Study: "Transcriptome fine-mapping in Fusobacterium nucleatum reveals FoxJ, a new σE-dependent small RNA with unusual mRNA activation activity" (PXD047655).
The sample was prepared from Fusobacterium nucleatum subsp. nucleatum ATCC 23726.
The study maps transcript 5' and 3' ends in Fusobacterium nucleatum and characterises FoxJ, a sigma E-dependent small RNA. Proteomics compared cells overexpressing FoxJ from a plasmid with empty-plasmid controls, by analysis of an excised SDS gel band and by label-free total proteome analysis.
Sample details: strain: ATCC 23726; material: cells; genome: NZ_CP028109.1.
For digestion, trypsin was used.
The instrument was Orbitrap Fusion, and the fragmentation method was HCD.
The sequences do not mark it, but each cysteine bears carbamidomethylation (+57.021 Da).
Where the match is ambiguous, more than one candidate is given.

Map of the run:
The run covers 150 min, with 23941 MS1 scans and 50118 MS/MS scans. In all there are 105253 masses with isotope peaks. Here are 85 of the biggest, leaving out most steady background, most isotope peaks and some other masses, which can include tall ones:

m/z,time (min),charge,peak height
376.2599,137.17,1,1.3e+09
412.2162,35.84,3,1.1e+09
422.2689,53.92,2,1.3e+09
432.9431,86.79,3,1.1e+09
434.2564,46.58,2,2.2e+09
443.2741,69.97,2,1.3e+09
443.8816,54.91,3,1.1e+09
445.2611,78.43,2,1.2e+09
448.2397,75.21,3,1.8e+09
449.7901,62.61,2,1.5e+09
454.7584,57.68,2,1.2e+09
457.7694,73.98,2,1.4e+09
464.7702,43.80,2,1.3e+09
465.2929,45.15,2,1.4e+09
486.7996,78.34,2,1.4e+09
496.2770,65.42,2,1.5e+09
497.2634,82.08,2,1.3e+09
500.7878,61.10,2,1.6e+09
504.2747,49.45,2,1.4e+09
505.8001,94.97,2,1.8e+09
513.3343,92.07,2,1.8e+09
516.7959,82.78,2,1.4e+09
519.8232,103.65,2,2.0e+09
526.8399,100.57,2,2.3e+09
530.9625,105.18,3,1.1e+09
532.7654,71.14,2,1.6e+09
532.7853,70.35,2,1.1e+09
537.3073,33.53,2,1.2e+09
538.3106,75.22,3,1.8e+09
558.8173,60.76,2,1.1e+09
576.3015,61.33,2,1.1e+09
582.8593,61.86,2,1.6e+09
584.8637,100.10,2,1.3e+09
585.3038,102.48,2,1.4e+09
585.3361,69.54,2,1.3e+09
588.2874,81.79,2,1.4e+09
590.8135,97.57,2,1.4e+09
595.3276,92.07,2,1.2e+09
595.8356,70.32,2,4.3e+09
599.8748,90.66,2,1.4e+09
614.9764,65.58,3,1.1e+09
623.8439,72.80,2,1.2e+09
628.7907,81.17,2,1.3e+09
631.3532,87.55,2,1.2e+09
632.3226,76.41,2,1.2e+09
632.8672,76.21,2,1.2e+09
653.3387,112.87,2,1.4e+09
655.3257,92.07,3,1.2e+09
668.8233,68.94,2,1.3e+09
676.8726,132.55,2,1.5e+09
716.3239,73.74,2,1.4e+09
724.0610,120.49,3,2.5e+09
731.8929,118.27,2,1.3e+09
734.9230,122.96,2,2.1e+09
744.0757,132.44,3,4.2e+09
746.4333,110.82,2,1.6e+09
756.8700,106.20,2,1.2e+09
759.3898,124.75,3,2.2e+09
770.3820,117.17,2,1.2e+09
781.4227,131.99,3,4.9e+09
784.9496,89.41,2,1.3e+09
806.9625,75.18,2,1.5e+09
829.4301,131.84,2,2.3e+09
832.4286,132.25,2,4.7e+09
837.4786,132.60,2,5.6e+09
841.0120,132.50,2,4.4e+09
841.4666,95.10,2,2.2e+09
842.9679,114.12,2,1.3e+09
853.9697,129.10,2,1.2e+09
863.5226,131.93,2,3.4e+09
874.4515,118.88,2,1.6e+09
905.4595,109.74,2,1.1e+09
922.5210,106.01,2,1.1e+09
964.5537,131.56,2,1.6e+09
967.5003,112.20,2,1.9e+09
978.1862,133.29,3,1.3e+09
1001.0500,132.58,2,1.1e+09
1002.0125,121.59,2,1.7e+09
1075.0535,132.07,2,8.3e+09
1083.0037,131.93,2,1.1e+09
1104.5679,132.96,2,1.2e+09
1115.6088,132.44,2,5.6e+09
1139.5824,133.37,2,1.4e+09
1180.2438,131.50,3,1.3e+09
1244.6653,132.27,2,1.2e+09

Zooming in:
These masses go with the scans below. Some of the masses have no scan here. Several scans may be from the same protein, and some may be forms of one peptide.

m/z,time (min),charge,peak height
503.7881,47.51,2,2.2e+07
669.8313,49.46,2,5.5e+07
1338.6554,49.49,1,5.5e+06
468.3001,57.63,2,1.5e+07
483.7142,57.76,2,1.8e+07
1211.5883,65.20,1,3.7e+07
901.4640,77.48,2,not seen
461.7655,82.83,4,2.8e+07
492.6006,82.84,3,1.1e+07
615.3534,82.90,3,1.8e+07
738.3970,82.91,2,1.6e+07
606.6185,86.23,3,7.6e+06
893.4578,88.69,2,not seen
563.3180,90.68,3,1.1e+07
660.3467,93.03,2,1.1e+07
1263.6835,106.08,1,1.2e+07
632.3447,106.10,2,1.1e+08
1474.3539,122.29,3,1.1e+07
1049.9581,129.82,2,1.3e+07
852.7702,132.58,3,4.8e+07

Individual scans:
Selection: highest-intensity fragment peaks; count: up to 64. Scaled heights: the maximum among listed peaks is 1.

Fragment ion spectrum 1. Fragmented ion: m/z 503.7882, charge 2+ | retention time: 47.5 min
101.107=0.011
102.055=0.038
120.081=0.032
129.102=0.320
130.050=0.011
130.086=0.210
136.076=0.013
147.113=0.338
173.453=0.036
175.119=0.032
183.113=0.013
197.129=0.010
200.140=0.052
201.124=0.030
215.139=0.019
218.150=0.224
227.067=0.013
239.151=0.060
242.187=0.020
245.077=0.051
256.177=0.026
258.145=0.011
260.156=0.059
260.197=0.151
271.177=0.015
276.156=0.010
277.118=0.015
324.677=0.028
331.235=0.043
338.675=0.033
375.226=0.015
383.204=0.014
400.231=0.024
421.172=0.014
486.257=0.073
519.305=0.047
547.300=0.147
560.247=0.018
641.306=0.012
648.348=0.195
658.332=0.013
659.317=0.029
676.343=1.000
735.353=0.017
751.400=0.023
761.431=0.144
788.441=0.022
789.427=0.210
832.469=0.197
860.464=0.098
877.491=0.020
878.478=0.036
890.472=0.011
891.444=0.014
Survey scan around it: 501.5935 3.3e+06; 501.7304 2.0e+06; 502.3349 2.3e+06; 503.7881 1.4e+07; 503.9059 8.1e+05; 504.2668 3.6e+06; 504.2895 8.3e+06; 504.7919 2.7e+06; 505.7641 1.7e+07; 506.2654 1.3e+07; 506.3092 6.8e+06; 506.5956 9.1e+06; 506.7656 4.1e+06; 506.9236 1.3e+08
Fragment ions:
101.107 imm(K)
102.055 imm(E)
120.081 imm(F)
129.102 y1-H2O
130.086 y1-NH3
147.113 y1
200.140 y2-H2O
201.124 y2-NH3
218.150 y2
239.151 b2-NH3
256.177 b2
277.118 FE internal
331.235 y3
338.675 b6^2
383.204 b4-NH3
400.231 b4
421.172 GSFE internal
519.305 a5
547.300 b5
648.348 a6
658.332 b6-H2O
659.317 b6-NH3
676.343 b6
751.400 y7
761.431 a7
789.427 b7
832.469 a8
860.464 b8
890.472 y8-NH3
Interpretation: VRGSFEIAK
Probability: 99%
Protein: Leucine--tRNA ligase (leuS, Q8RIQ3)

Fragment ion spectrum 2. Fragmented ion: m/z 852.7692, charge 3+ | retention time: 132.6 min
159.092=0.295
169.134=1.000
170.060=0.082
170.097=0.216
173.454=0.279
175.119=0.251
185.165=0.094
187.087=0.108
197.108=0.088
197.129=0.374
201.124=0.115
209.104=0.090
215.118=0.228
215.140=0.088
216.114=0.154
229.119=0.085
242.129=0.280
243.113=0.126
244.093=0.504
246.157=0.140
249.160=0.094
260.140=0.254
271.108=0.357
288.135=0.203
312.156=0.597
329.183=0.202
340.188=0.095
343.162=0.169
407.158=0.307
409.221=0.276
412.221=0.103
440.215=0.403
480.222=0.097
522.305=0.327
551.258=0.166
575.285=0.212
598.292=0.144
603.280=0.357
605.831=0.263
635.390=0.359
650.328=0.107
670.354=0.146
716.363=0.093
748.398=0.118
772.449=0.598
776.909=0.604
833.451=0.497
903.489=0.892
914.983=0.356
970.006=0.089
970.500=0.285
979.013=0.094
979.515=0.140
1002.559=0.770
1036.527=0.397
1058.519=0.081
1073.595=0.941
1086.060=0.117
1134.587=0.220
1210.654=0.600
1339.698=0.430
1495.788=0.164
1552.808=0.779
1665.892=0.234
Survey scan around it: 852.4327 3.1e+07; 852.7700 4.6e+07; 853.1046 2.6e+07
Fragment ions:
159.092 imm(W)
169.134 PV-CO internal
175.119 y1
197.129 PV internal
201.124 VE-CO internal
209.104 HA internal
229.119 VE internal
244.093 DQ internal
246.157 y2
260.140 a2
288.135 b2
312.156 PVD internal
343.162 VDQ internal
407.158 DQY internal
409.221 y3
440.215 PVDQ internal
522.305 y4
603.280 PVDQY internal
605.831 y10^2
635.390 y5
670.354 y11^2
716.363 PVDQYI internal
748.398 y13^2
772.449 y6
776.909 y14^2
833.451 y15^2
903.489 y7
914.983 y16^2
970.006 y17-H2O^2
970.500 y17-NH3^2
979.013 y17^2
979.515 y17^2 13C
1002.559 y8
1036.527 y18^2
1073.595 y9
1086.060 y19^2
1134.587 y20^2
1210.654 y10
1339.698 y11
1495.788 y13
1552.808 y14
1665.892 y15
Interpretation: WTPVDQYIGGVEHAVMHLLYAR at M+1
Probability: 99%
Protein: Leucine--tRNA ligase (leuS, Q8RIQ3)

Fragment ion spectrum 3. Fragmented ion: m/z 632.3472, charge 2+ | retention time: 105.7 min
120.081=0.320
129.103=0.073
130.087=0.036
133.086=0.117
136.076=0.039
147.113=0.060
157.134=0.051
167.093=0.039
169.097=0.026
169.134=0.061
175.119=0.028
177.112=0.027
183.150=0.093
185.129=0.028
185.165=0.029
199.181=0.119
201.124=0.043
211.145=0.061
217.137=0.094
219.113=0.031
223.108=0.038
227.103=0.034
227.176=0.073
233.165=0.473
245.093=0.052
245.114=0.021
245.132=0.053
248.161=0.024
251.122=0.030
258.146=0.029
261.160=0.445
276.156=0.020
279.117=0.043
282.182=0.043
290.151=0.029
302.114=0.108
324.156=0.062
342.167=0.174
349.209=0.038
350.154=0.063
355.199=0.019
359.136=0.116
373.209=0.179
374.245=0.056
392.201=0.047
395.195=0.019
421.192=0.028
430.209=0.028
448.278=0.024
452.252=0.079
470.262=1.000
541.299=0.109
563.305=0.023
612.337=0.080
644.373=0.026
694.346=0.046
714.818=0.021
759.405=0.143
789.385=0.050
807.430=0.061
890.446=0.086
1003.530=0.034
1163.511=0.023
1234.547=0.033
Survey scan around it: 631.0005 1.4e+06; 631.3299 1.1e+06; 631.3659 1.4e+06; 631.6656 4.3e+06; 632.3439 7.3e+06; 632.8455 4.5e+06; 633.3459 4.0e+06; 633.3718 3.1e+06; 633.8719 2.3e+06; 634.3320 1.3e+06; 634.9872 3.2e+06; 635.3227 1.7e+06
Fragment ions:
120.081 imm(F)
129.103 y1-H2O
130.087 y1-NH3
147.113 y1
169.097 AP internal
217.137 IM-CO internal
219.113 FA internal
227.103 PE internal
233.165 a2
245.132 IM internal
251.122 MF-CO internal
258.146 y2-H2O
261.160 b2
276.156 y2
279.117 MF internal
290.151 FAA internal
324.156 PPE internal
350.154 MFA internal
355.199 y3-H2O
373.209 y3
374.245 b3
392.201 FIM internal
395.195 APPE internal
421.192 MFAA internal
452.252 y4-H2O
470.262 y4
541.299 y5
612.337 y6
759.405 y7
890.446 y8
1003.530 y9
Interpretation: LFIMFAAPPEK
Probability: 99%
Protein: Leucine--tRNA ligase (leuS, Q8RIQ3)

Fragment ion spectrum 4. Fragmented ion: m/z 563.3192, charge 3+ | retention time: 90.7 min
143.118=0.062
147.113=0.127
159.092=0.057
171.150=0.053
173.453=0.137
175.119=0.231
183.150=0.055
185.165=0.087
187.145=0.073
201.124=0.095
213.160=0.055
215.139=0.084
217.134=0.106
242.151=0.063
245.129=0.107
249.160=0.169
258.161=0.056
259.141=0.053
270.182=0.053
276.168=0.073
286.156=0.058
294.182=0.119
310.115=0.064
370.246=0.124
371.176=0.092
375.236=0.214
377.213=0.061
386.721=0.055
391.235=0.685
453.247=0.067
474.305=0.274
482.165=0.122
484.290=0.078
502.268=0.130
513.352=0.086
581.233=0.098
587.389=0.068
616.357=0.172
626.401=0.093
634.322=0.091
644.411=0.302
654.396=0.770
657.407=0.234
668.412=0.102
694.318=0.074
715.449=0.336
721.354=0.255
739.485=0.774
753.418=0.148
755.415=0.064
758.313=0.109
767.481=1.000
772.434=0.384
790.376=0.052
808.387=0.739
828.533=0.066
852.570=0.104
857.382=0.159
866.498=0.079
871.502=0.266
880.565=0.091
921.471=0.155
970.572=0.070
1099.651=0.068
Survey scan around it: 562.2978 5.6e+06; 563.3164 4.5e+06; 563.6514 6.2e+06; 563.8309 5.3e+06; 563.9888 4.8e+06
Fragment ions:
147.113 y1
185.165 a2
201.124 LS internal
213.160 b2
217.134 PF-CO internal
245.129 PF internal
294.182 y2
375.236 b7-H2O^2
391.235 y3
484.290 b4
502.268 y4-H2O
626.401 a6
634.322 y5
654.396 b6
721.354 y6
739.485 a7
767.481 b7
790.376 y7-H2O
808.387 y7
852.570 a8
880.565 b8
921.471 y8
Interpretation: VLRDLGLLSSNEPFK
Probability: 99%
Protein: Leucine--tRNA ligase (leuS, Q8RIQ3)

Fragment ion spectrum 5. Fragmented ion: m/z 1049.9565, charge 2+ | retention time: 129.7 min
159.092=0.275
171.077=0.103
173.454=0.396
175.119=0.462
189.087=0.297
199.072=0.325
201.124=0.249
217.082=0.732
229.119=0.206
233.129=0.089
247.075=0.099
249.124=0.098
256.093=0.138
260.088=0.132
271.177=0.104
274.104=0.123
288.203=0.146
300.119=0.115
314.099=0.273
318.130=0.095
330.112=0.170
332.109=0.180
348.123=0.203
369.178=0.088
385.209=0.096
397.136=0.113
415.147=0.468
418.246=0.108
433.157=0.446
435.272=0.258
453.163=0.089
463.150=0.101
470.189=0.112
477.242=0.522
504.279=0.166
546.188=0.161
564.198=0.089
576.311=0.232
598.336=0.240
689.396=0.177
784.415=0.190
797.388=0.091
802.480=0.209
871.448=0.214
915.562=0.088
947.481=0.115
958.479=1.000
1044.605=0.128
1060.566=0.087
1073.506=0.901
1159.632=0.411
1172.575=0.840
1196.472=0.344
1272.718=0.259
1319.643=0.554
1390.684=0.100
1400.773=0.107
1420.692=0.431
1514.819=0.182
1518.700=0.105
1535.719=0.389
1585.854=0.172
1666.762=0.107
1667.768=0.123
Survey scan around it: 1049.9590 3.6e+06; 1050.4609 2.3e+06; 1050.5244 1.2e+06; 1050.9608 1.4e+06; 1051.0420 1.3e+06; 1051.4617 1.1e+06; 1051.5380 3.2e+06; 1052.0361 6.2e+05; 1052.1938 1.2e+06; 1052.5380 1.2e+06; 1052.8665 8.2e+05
Fragment ions:
159.092 imm(W)
175.119 y1
189.087 a2
199.072 b2-H2O
217.082 b2
247.075 MD internal
249.124 TF internal
271.177 y2-NH3
288.203 y2
300.119 TDT-H2O internal
314.099 b3-H2O
318.130 TDT internal
330.112 DTM-H2O internal
332.109 b3
348.123 DTM internal
415.147 b4-H2O
418.246 y3-NH3
433.157 b4
435.272 y3
463.150 DTMD internal
546.188 b5-H2O
564.198 b5
598.336 y4
784.415 y5
871.448 y6
958.479 y7
1073.506 y8
1172.575 y9
1319.643 y10
1420.692 y11
1518.700 y12-NH3
1535.719 y12
1666.762 y13
1667.768 y13 13C
Interpretation: DTDTMDTFVDSSWYFLR
Probability: 99%
Protein: Leucine--tRNA ligase (leuS, Q8RIQ3)

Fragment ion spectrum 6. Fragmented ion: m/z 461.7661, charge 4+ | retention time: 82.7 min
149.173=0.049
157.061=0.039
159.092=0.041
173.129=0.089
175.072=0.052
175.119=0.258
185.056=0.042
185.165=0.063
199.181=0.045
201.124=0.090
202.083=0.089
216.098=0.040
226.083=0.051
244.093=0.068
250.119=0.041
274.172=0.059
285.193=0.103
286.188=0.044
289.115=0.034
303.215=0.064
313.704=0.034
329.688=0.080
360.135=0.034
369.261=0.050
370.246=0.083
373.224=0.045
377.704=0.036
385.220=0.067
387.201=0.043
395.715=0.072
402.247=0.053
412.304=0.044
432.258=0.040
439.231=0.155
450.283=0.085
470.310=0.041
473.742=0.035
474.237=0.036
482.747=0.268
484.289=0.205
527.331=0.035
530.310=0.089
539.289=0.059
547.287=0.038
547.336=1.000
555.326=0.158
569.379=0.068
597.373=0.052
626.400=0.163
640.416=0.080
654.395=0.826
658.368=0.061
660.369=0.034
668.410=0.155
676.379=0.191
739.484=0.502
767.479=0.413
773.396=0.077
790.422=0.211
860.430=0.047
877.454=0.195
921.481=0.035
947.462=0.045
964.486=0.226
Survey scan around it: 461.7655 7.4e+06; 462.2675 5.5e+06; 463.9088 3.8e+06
Compared with scan 4, this peptide measures about 156.10 Da heavier. Recurring here: scan 4's b4, b6 and b7. Moved by the same mass: scan 4's b2 to 369.261 (b3 here), y1 to 303.215 (y2 here), y2 to 450.283 (y3 here), y3 to 547.336 (y4 here), y5 to 790.422 (y6 here).
Fragment ions:
157.061 SS-H2O internal
173.129 LS-CO internal
175.072 SS internal
175.119 y1
185.165 a2
201.124 LS internal
202.083 SN internal
216.098 NE-CO internal
226.083 NE-H2O internal
244.093 NE internal
274.172 y4^2
286.188 y2-NH3
289.115 SSN internal
303.215 y2
329.688 y5-H2O^2
369.261 b3
373.224 PFK internal
385.220 LRD internal
387.201 y6-NH3^2
395.715 y6^2
439.231 y7^2
450.283 y3
473.742 y8-H2O^2
474.237 y8-NH3^2
482.747 y8^2
484.289 b4
530.310 y4-NH3
539.289 y9^2
547.336 y4
569.379 a5
597.373 b5
626.400 a6
654.395 b6
658.368 y5-H2O
676.379 y5
739.484 a7
767.479 b7
773.396 y6-NH3
790.422 y6
860.430 y7-NH3
877.454 y7
947.462 y8-NH3
964.486 y8
Interpretation: VLRDLGLLSSNEPFKR
Probability: 99%
Protein: Leucine--tRNA ligase (leuS, Q8RIQ3)

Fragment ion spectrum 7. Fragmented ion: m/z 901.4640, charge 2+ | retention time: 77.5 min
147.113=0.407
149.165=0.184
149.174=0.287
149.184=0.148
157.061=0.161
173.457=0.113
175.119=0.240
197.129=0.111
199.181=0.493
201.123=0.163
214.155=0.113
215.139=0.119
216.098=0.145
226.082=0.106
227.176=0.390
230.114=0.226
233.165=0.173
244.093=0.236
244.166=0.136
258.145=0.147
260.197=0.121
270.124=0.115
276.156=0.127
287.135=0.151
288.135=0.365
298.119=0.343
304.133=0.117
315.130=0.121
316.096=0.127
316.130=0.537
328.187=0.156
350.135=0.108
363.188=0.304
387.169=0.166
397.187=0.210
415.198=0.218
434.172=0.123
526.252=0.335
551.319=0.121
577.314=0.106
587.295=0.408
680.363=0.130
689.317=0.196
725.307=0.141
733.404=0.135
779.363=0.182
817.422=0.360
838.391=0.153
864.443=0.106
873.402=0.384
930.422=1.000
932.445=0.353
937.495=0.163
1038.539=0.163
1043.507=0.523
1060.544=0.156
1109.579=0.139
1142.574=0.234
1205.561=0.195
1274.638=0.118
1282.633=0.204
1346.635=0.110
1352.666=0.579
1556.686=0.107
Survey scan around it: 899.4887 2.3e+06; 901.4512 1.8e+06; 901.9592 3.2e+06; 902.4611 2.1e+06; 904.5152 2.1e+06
Fragment ions:
147.113 y1
199.181 a2
227.176 b2
258.145 y2-H2O
276.156 y2
287.135 TQG internal
304.133 GM[Oxidation]V internal
363.188 y3
434.172 TQGM[Oxidation] internal
526.252 y4
689.317 y5
779.363 y14-H2O^2
873.402 y7
930.422 y8
1043.507 y9
1142.574 y10
1282.633 y12-CH4SO
1346.635 y12
Interpretation: LLTQGM[Oxidation]VLGPSYYSEK
Probability: 90%
Protein: Leucine--tRNA ligase (leuS, Q8RIQ3)

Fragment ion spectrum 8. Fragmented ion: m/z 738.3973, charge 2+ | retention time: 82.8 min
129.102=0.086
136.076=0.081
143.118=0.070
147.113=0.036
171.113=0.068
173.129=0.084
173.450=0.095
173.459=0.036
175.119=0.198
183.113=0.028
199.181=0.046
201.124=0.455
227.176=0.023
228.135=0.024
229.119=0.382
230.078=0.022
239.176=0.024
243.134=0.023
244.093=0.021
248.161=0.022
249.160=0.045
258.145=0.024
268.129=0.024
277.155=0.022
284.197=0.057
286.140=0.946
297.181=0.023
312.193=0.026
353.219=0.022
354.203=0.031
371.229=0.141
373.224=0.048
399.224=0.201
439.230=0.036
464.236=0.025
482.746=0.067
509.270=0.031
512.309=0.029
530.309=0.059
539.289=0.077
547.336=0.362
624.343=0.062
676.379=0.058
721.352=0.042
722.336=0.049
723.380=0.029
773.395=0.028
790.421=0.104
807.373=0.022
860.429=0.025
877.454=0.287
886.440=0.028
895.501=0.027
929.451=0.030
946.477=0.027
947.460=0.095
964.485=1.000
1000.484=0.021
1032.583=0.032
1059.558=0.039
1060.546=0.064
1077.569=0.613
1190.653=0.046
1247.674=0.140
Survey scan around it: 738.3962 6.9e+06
Against scan 6, the neutral mass is about 368.26 Da lighter. Recurring here: that scan's y4, y5, y6, y7, y7^2, y8, y8^2 and y9^2. Moved by the same mass: that scan's b5 to 229.119 (b2 here), b6 to 286.140 (b3 here), b7 to 399.224 (b4 here).
Fragment ions:
143.118 LG-CO internal
171.113 LG internal
175.119 y1
199.181 LL-CO internal
201.124 a2
227.176 LL internal
229.119 b2
244.093 NE internal
258.145 a3
268.129 b3-H2O
284.197 LGL internal
286.140 b3
371.229 a4
373.224 PFK internal
399.224 b4
439.230 y7^2
482.746 y8^2
512.309 b5
530.309 y4-NH3
539.289 y9^2
547.336 y4
624.343 y11^2
676.379 y5
773.395 y6-NH3
790.421 y6
860.429 y7-NH3
877.454 y7
929.451 b9
946.477 y8-H2O
947.460 y8-NH3
964.485 y8
1059.558 y9-H2O
1060.546 y9-NH3
1077.569 y9
1190.653 y10
1247.674 y11
Interpretation: DLGLLSSNEPFKR
Probability: 99%
Protein: Leucine--tRNA ligase (leuS, Q8RIQ3)

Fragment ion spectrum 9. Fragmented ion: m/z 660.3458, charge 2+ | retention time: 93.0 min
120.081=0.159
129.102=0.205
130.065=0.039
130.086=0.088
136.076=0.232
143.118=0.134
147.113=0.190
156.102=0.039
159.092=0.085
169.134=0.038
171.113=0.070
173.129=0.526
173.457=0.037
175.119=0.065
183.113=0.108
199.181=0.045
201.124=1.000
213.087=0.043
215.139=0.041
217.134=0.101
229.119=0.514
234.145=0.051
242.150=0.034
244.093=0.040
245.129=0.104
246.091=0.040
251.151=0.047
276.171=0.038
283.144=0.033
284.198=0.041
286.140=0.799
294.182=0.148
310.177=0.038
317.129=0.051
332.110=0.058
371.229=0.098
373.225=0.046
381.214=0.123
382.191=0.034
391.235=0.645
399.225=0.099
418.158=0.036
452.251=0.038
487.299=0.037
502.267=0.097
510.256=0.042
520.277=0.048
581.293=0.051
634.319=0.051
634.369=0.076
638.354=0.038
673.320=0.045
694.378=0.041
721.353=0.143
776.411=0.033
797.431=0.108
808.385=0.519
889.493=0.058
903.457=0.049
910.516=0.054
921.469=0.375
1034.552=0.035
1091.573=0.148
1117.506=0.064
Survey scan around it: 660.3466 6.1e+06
Against scan 8, the neutral mass is about 156.10 Da lighter. The peaks in common include that scan's b2, b3 and b4. Shifted by that mass: that scan's y4 to 391.235 (y3 here), y5 to 520.277 (y4 here), y6 to 634.319 (y5 here), y7 to 721.353 (y6 here), y8 to 808.385 (y7 here).
Fragment ions:
120.081 imm(F)
129.102 y1-H2O
130.086 y1-NH3
143.118 LG-CO internal
147.113 y1
171.113 LG internal
201.124 a2
217.134 PF-CO internal
229.119 b2
244.093 NE internal
245.129 PF internal
276.171 y2-H2O
284.198 LGL internal
286.140 b3
294.182 y2
371.229 a4
373.225 y3-H2O
381.214 b4-H2O
391.235 y3
399.225 b4
418.158 SSNE internal
502.267 y4-H2O
520.277 y4
634.319 y5
721.353 y6
808.385 y7
903.457 y8-H2O
921.469 y8
1034.552 y9
1091.573 y10
Interpretation: DLGLLSSNEPFK
Probability: 99%
Protein: Leucine--tRNA ligase (leuS, Q8RIQ3)
Probable co-eluting peptide: IHMSGEENTALYFIQAR/3 at m/z 660.66, with y1 175.119, b2 251.151, b3 382.191, y4 487.299, y5 634.369, y6 797.431, y7 910.516

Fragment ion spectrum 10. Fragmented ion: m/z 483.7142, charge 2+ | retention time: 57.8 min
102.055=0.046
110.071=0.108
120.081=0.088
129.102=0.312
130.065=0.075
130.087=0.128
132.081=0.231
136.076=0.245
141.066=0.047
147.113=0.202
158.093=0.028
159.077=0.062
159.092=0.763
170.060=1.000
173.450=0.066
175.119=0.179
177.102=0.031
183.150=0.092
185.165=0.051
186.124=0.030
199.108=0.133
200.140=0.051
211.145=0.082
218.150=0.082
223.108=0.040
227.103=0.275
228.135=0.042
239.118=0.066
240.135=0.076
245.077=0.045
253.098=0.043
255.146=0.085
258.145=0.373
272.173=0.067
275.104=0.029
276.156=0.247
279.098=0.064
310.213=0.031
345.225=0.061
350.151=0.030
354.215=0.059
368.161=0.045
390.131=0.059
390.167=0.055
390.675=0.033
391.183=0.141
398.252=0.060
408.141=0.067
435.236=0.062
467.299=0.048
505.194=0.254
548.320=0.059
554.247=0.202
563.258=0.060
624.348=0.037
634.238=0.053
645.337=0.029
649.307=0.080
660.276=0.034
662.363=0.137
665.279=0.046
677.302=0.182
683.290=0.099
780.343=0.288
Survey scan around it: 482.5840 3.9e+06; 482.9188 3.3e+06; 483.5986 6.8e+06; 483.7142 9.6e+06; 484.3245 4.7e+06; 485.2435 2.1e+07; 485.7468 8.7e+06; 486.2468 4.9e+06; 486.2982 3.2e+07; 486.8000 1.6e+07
Fragment ions:
102.055 imm(E)
129.102 y1-H2O
130.087 y1-NH3
136.076 imm(Y)
147.113 y1
159.092 imm(W)
258.145 y2-H2O
276.156 y2
390.131 EYD-H2O internal
390.167 PEY internal
390.675 y6^2
391.183 y3
408.141 EYD internal
505.194 PEYD internal
554.247 y4
634.238 PEYDE internal
665.279 y5-H2O
683.290 y5
780.343 y6
Interpretation: WPEYDEK
Probability: 99%
Protein: Leucine--tRNA ligase (leuS, Q8RIQ3)

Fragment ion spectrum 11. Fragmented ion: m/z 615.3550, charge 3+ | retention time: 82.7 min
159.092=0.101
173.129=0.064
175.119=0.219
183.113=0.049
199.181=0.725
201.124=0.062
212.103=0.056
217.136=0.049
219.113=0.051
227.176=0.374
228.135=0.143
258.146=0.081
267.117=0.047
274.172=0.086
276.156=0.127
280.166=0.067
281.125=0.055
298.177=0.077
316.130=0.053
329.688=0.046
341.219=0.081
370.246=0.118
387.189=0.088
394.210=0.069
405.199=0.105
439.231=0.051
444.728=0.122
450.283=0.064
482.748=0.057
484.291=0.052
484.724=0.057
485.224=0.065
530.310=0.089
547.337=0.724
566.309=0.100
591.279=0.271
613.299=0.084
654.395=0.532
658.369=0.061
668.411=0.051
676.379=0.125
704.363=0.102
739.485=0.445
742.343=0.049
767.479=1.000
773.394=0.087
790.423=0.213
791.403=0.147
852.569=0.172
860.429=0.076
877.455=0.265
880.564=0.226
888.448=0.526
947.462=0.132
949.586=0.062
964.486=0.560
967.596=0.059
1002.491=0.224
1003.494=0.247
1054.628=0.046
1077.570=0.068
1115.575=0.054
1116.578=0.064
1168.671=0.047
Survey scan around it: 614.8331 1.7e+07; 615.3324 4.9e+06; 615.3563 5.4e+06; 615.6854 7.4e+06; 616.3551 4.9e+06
The same neutral mass as scan 6, in a different charge state and at about the same time. The peaks in common include scan 6's y4, y4^2, y5, y6, y7, y7^2, y8 and y8^2.
Fragment ions:
173.129 LS-CO internal
175.119 y1
183.113 LS-H2O internal
201.124 LS internal
274.172 y4^2
329.688 y5-H2O^2
439.231 y7^2
450.283 y3
482.748 y8^2
484.291 b4
530.310 y4-NH3
547.337 y4
654.395 b6
658.369 y5-H2O
676.379 y5
739.485 a7
767.479 b7
773.394 y6-NH3
790.423 y6
852.569 a8
860.429 y7-NH3
877.455 y7
880.564 b8
947.462 y8-NH3
949.586 b9-H2O
964.486 y8
967.596 b9
1054.628 b10
1077.570 y9
1168.671 b11
Interpretation: VLRDLGLLSSNEPFKR
Probability: 90%
Protein: Leucine--tRNA ligase (leuS, Q8RIQ3)
Probable co-eluting peptide: ILNPSLWEEK/2 at m/z 614.83, with b2 227.176, y2 276.156, b3 341.219, y3 405.199, y4 591.279, y5 704.363, y7 888.448, y8 1002.491, y9 1115.575

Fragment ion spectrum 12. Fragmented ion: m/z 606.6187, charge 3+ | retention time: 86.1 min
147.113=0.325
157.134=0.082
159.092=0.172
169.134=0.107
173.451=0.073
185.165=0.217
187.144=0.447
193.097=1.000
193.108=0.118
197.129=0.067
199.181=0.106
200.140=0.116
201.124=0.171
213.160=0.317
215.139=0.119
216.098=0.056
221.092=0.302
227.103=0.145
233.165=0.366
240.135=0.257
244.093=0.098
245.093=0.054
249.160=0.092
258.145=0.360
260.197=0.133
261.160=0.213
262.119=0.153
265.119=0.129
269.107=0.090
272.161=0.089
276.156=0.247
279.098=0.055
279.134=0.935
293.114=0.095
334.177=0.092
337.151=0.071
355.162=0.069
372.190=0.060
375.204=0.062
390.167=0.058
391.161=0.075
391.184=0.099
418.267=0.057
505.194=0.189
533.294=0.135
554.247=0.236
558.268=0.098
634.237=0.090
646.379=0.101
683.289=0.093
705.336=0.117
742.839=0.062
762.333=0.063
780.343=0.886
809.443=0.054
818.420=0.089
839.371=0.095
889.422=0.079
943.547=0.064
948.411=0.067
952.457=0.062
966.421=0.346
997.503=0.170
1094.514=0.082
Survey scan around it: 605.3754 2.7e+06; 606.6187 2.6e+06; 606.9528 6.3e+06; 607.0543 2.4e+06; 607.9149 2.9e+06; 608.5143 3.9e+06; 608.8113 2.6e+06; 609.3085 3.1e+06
Relative to scan 10, this peptide measures about 851.42 Da heavier. The peaks in common include that scan's y1, y2, y3, y4, y5 and y6.
Fragment ions:
147.113 y1
159.092 imm(W)
193.097 a2
216.098 NE-CO internal
221.092 b2
227.103 PE internal
233.165 LF-CO internal
244.093 NE internal
258.145 y2-H2O
261.160 LF internal
262.119 FN internal
265.119 EY-CO internal
276.156 y2
279.098 YD internal
293.114 EY internal
334.177 b3
372.190 NEK internal
375.204 LFN internal
390.167 PEY internal
391.161 FNE internal
391.184 y3
505.194 PEYD internal
554.247 y4
558.268 NEKW internal
634.237 PEYDE internal
683.289 y5
705.336 b11-H2O^2
742.839 y11^2
762.333 y6-H2O
780.343 y6
948.411 y7-H2O
966.421 y7
1094.514 y8
Interpretation: GYLFNEKWPEYDEK
Probability: 99%
Protein: Leucine--tRNA ligase (leuS, Q8RIQ3)

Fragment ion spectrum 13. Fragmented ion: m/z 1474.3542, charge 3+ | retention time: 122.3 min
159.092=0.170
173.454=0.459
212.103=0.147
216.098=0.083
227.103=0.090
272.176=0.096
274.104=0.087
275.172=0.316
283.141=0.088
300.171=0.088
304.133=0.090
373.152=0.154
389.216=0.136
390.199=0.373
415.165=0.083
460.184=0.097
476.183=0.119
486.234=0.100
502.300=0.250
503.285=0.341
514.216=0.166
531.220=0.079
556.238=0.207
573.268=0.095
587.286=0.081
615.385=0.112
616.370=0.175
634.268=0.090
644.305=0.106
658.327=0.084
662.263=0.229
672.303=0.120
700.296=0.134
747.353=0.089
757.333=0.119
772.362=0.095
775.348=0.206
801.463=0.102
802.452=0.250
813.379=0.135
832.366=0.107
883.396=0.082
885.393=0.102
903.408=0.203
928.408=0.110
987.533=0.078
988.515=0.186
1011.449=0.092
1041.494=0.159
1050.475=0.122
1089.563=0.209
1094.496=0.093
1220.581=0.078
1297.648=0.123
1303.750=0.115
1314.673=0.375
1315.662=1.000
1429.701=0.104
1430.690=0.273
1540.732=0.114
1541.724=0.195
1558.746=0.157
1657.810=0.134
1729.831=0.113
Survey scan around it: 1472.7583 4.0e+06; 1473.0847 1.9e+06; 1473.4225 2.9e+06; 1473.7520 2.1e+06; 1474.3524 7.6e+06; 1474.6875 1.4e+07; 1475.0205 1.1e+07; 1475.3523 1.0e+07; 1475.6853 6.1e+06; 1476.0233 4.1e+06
Fragment ions:
159.092 imm(W)
216.098 ASG internal
274.104 SGE internal
275.172 y3
283.141 PNA internal
304.133 TMA internal
373.152 GEW internal
389.216 y4
460.184 SGEW internal
476.183 b5
486.234 GEWI internal
502.300 y5
514.216 PETGE internal
556.238 PNAGTD internal
615.385 y6
634.268 a6
662.263 b6
700.296 PETGEW internal
747.353 a7
757.333 b7-H2O
775.348 b7
801.463 y7
832.366 b8
885.393 b9-H2O
903.408 b9
987.533 y9
1050.475 b10
1220.581 b12
1297.648 y12-NH3
1314.673 y12
1429.701 y13
1540.732 y14-NH3
1541.724 y30-NH3^2
Interpretation: MASGEWIGAFGLTEPNAGTDAAGQQTMAVQDPETGEWILNGAK at M+1
Probability: 90%

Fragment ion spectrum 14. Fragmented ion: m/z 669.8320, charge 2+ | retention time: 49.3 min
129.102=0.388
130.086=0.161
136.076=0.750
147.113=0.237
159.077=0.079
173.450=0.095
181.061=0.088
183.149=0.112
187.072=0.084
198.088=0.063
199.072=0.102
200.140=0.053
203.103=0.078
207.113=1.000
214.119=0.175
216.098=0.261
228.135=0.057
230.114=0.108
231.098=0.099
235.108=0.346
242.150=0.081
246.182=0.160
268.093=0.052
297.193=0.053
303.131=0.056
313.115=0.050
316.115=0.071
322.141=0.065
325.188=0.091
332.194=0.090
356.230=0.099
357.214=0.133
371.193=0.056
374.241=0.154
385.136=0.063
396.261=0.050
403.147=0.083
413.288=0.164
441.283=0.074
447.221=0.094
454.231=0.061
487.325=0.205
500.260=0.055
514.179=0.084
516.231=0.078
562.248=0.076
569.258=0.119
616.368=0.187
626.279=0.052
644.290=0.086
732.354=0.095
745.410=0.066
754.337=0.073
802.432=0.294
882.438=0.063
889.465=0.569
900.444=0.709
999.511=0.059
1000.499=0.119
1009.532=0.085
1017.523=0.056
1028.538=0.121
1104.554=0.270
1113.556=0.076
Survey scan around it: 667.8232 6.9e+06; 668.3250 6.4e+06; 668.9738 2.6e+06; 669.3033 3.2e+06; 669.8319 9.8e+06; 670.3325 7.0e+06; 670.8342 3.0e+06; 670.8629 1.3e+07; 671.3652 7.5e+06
Fragment ions:
129.102 y1-H2O
130.086 y1-NH3
136.076 imm(Y)
147.113 y1
159.077 GE-CO internal
187.072 GE internal
198.088 SQ-H2O internal
200.140 QV-CO internal
207.113 a2
216.098 SQ internal
228.135 QV internal
235.108 b2
242.150 LQ internal
246.182 y2
303.131 SQS internal
316.115 GEE internal
322.141 b3
356.230 y3-H2O
357.214 y3-NH3
371.193 ELQ internal
374.241 y3
403.147 SGEE internal
487.325 y4
500.260 y9-H2O^2
616.368 y5
745.410 y6
802.432 y7
889.465 y8
999.511 y9-H2O
1000.499 y9-NH3
1017.523 y9
1104.554 y10
Interpretation: AYSQSGEELQVK
Probability: 99%
Protein: Leucine--tRNA ligase (leuS, Q8RIQ3)

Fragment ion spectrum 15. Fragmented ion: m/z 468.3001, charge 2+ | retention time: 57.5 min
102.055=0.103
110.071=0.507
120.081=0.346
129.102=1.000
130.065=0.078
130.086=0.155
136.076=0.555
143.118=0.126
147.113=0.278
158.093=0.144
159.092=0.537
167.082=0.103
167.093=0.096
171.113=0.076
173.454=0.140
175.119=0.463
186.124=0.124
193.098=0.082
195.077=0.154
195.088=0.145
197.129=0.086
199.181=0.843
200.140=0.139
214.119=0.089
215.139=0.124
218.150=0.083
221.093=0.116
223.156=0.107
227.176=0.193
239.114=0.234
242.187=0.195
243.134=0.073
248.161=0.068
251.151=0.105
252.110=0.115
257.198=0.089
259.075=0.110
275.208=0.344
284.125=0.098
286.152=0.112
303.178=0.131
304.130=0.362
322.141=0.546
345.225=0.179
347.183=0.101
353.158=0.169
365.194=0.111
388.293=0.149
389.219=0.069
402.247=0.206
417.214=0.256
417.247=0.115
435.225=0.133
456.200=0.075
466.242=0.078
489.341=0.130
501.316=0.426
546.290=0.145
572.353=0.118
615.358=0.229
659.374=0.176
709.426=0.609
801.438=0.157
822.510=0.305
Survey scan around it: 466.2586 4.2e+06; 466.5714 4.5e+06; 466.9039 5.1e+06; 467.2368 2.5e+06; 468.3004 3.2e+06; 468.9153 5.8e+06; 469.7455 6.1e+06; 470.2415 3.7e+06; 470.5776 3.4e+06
Fragment ions:
129.102 y1-H2O
130.086 y1-NH3
136.076 imm(Y)
147.113 y1
199.181 a2
227.176 b2
257.198 y2-H2O
275.208 y2
304.130 GYT-H2O internal
322.141 GYT internal
388.293 y3
435.225 LGYT internal
489.341 y4
709.426 y6
822.510 y7
Interpretation: ILGYTLKK
Probability: 99%
Protein: Leucine--tRNA ligase (leuS, Q8RIQ3)
Probable co-eluting peptide: FGHNIGTTAGVGIR/3 at m/z 467.25, with y1 175.119, y3 345.225, b4 456.200, y5 501.316, y6 572.353

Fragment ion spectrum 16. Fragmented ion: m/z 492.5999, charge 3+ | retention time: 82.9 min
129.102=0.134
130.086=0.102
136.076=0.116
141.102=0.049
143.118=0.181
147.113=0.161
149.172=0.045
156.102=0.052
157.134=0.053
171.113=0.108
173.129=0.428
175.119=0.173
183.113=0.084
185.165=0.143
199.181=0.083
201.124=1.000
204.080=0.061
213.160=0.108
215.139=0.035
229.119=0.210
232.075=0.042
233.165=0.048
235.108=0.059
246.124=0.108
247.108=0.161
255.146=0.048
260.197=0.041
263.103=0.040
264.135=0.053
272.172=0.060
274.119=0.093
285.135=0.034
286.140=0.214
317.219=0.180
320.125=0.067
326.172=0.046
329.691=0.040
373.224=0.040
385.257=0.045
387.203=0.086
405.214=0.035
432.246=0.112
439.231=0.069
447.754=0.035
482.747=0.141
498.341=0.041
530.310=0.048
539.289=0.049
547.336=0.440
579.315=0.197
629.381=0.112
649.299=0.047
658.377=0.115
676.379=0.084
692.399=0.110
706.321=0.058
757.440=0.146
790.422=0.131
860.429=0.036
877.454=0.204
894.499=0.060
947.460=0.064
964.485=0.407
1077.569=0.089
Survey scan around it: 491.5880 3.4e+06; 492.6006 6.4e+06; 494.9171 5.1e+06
Same neutral mass as scan 8, at another charge and at about the same time. Shared peaks include that scan's y5, y6, y7, y7^2, y8, y8^2, y9 and y9^2.
Fragment ions:
143.118 LG-CO internal
171.113 LG internal
175.119 y1
201.124 a2
229.119 b2
286.140 b3
329.691 y5-H2O^2
373.224 PFK internal
387.203 y6-NH3^2
439.231 y7^2
482.747 y8^2
530.310 y4-NH3
539.289 y9^2
547.336 y4
676.379 y5
790.422 y6
860.429 y7-NH3
877.454 y7
947.460 y8-NH3
964.485 y8
1077.569 y9
Interpretation: DLGLLSSNEPFKR
Probability: 99%
Protein: Leucine--tRNA ligase (leuS, Q8RIQ3)

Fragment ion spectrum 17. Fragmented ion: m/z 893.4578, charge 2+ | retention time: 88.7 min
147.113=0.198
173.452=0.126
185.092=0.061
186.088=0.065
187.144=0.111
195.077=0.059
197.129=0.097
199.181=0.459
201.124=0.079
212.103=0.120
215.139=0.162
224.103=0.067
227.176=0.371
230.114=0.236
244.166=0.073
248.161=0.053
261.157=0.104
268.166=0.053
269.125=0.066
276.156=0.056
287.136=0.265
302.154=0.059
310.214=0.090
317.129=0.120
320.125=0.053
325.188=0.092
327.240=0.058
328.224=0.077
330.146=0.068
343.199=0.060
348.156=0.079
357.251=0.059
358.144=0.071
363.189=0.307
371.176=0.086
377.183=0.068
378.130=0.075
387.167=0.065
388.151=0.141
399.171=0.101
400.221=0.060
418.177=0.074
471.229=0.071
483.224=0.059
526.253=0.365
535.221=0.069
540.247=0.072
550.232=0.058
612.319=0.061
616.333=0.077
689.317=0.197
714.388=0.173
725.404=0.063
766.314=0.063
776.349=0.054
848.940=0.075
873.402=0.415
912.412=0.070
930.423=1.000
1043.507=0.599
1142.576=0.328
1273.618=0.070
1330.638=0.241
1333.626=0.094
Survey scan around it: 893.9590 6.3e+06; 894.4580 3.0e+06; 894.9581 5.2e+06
Relative to scan 7, the neutral mass is about 16.01 Da lighter. Shared peaks include scan 7's y2, y3, y4, y5, y7, y8, y9 and y10. Shifted by that mass: that scan's y12 to 1330.638.
Fragment ions:
147.113 y1
185.092 PS internal
186.088 QG internal
187.144 LT-CO internal
197.129 LT-H2O internal
199.181 a2
212.103 TQ-H2O internal
215.139 LT internal
227.176 b2
230.114 TQ internal
268.166 LGP internal
269.125 TQG-H2O internal
276.156 y2
287.136 TQG internal
310.214 b3-H2O
317.129 QGM internal
325.188 LTQ-H2O internal
328.224 b3
330.146 PSY-H2O internal
343.199 LTQ internal
348.156 PSY internal
363.189 y3
400.221 LTQG internal
418.177 TQGM internal
526.253 y4
689.317 y5
725.404 b7-H2O
776.349 y6
873.402 y7
912.412 y8-H2O
930.423 y8
1043.507 y9
1142.576 y10
1273.618 y11
1330.638 y12
Interpretation: LLTQGMVLGPSYYSEK
Probability: 99%
Protein: Leucine--tRNA ligase (leuS, Q8RIQ3)

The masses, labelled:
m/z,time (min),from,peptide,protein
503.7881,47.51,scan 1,VRGSFEIAK,leuS
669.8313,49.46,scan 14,AYSQSGEELQVK,leuS
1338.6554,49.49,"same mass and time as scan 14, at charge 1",AYSQSGEELQVK,leuS
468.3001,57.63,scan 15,ILGYTLKK,leuS
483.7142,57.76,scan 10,WPEYDEK,leuS
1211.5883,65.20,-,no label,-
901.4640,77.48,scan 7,LLTQGM[Oxidation]VLGPSYYSEK,leuS
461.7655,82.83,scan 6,VLRDLGLLSSNEPFKR,leuS
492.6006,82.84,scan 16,DLGLLSSNEPFKR,leuS
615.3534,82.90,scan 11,VLRDLGLLSSNEPFKR,leuS
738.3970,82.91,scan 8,DLGLLSSNEPFKR,leuS
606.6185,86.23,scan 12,GYLFNEKWPEYDEK,leuS
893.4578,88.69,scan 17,LLTQGMVLGPSYYSEK,leuS
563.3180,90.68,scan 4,VLRDLGLLSSNEPFK,leuS
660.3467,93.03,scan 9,DLGLLSSNEPFK,leuS
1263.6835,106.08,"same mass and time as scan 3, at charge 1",LFIMFAAPPEK,leuS
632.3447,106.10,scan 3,LFIMFAAPPEK,leuS
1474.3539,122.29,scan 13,MASGEWIGAFGLTEPNAGTDAAGQQTMAVQDPETGEWILNGAK at M+1,-
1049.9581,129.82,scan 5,DTDTMDTFVDSSWYFLR,leuS
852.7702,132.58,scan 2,WTPVDQYIGGVEHAVMHLLYAR at M+1,leuS

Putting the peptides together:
- Scans 1, 2, 3, 4, 5, 6, 7, 8, 9, 10, 11, 12, 14, 15, 16 and 17: 13 peptides of Leucine--tRNA ligase (leuS, Q8RIQ3). These scans cover residues 488-504, 523-544, 549-580, 597-608, 636-646, 746-753, 777-790 and 807-815 of its 859 residues.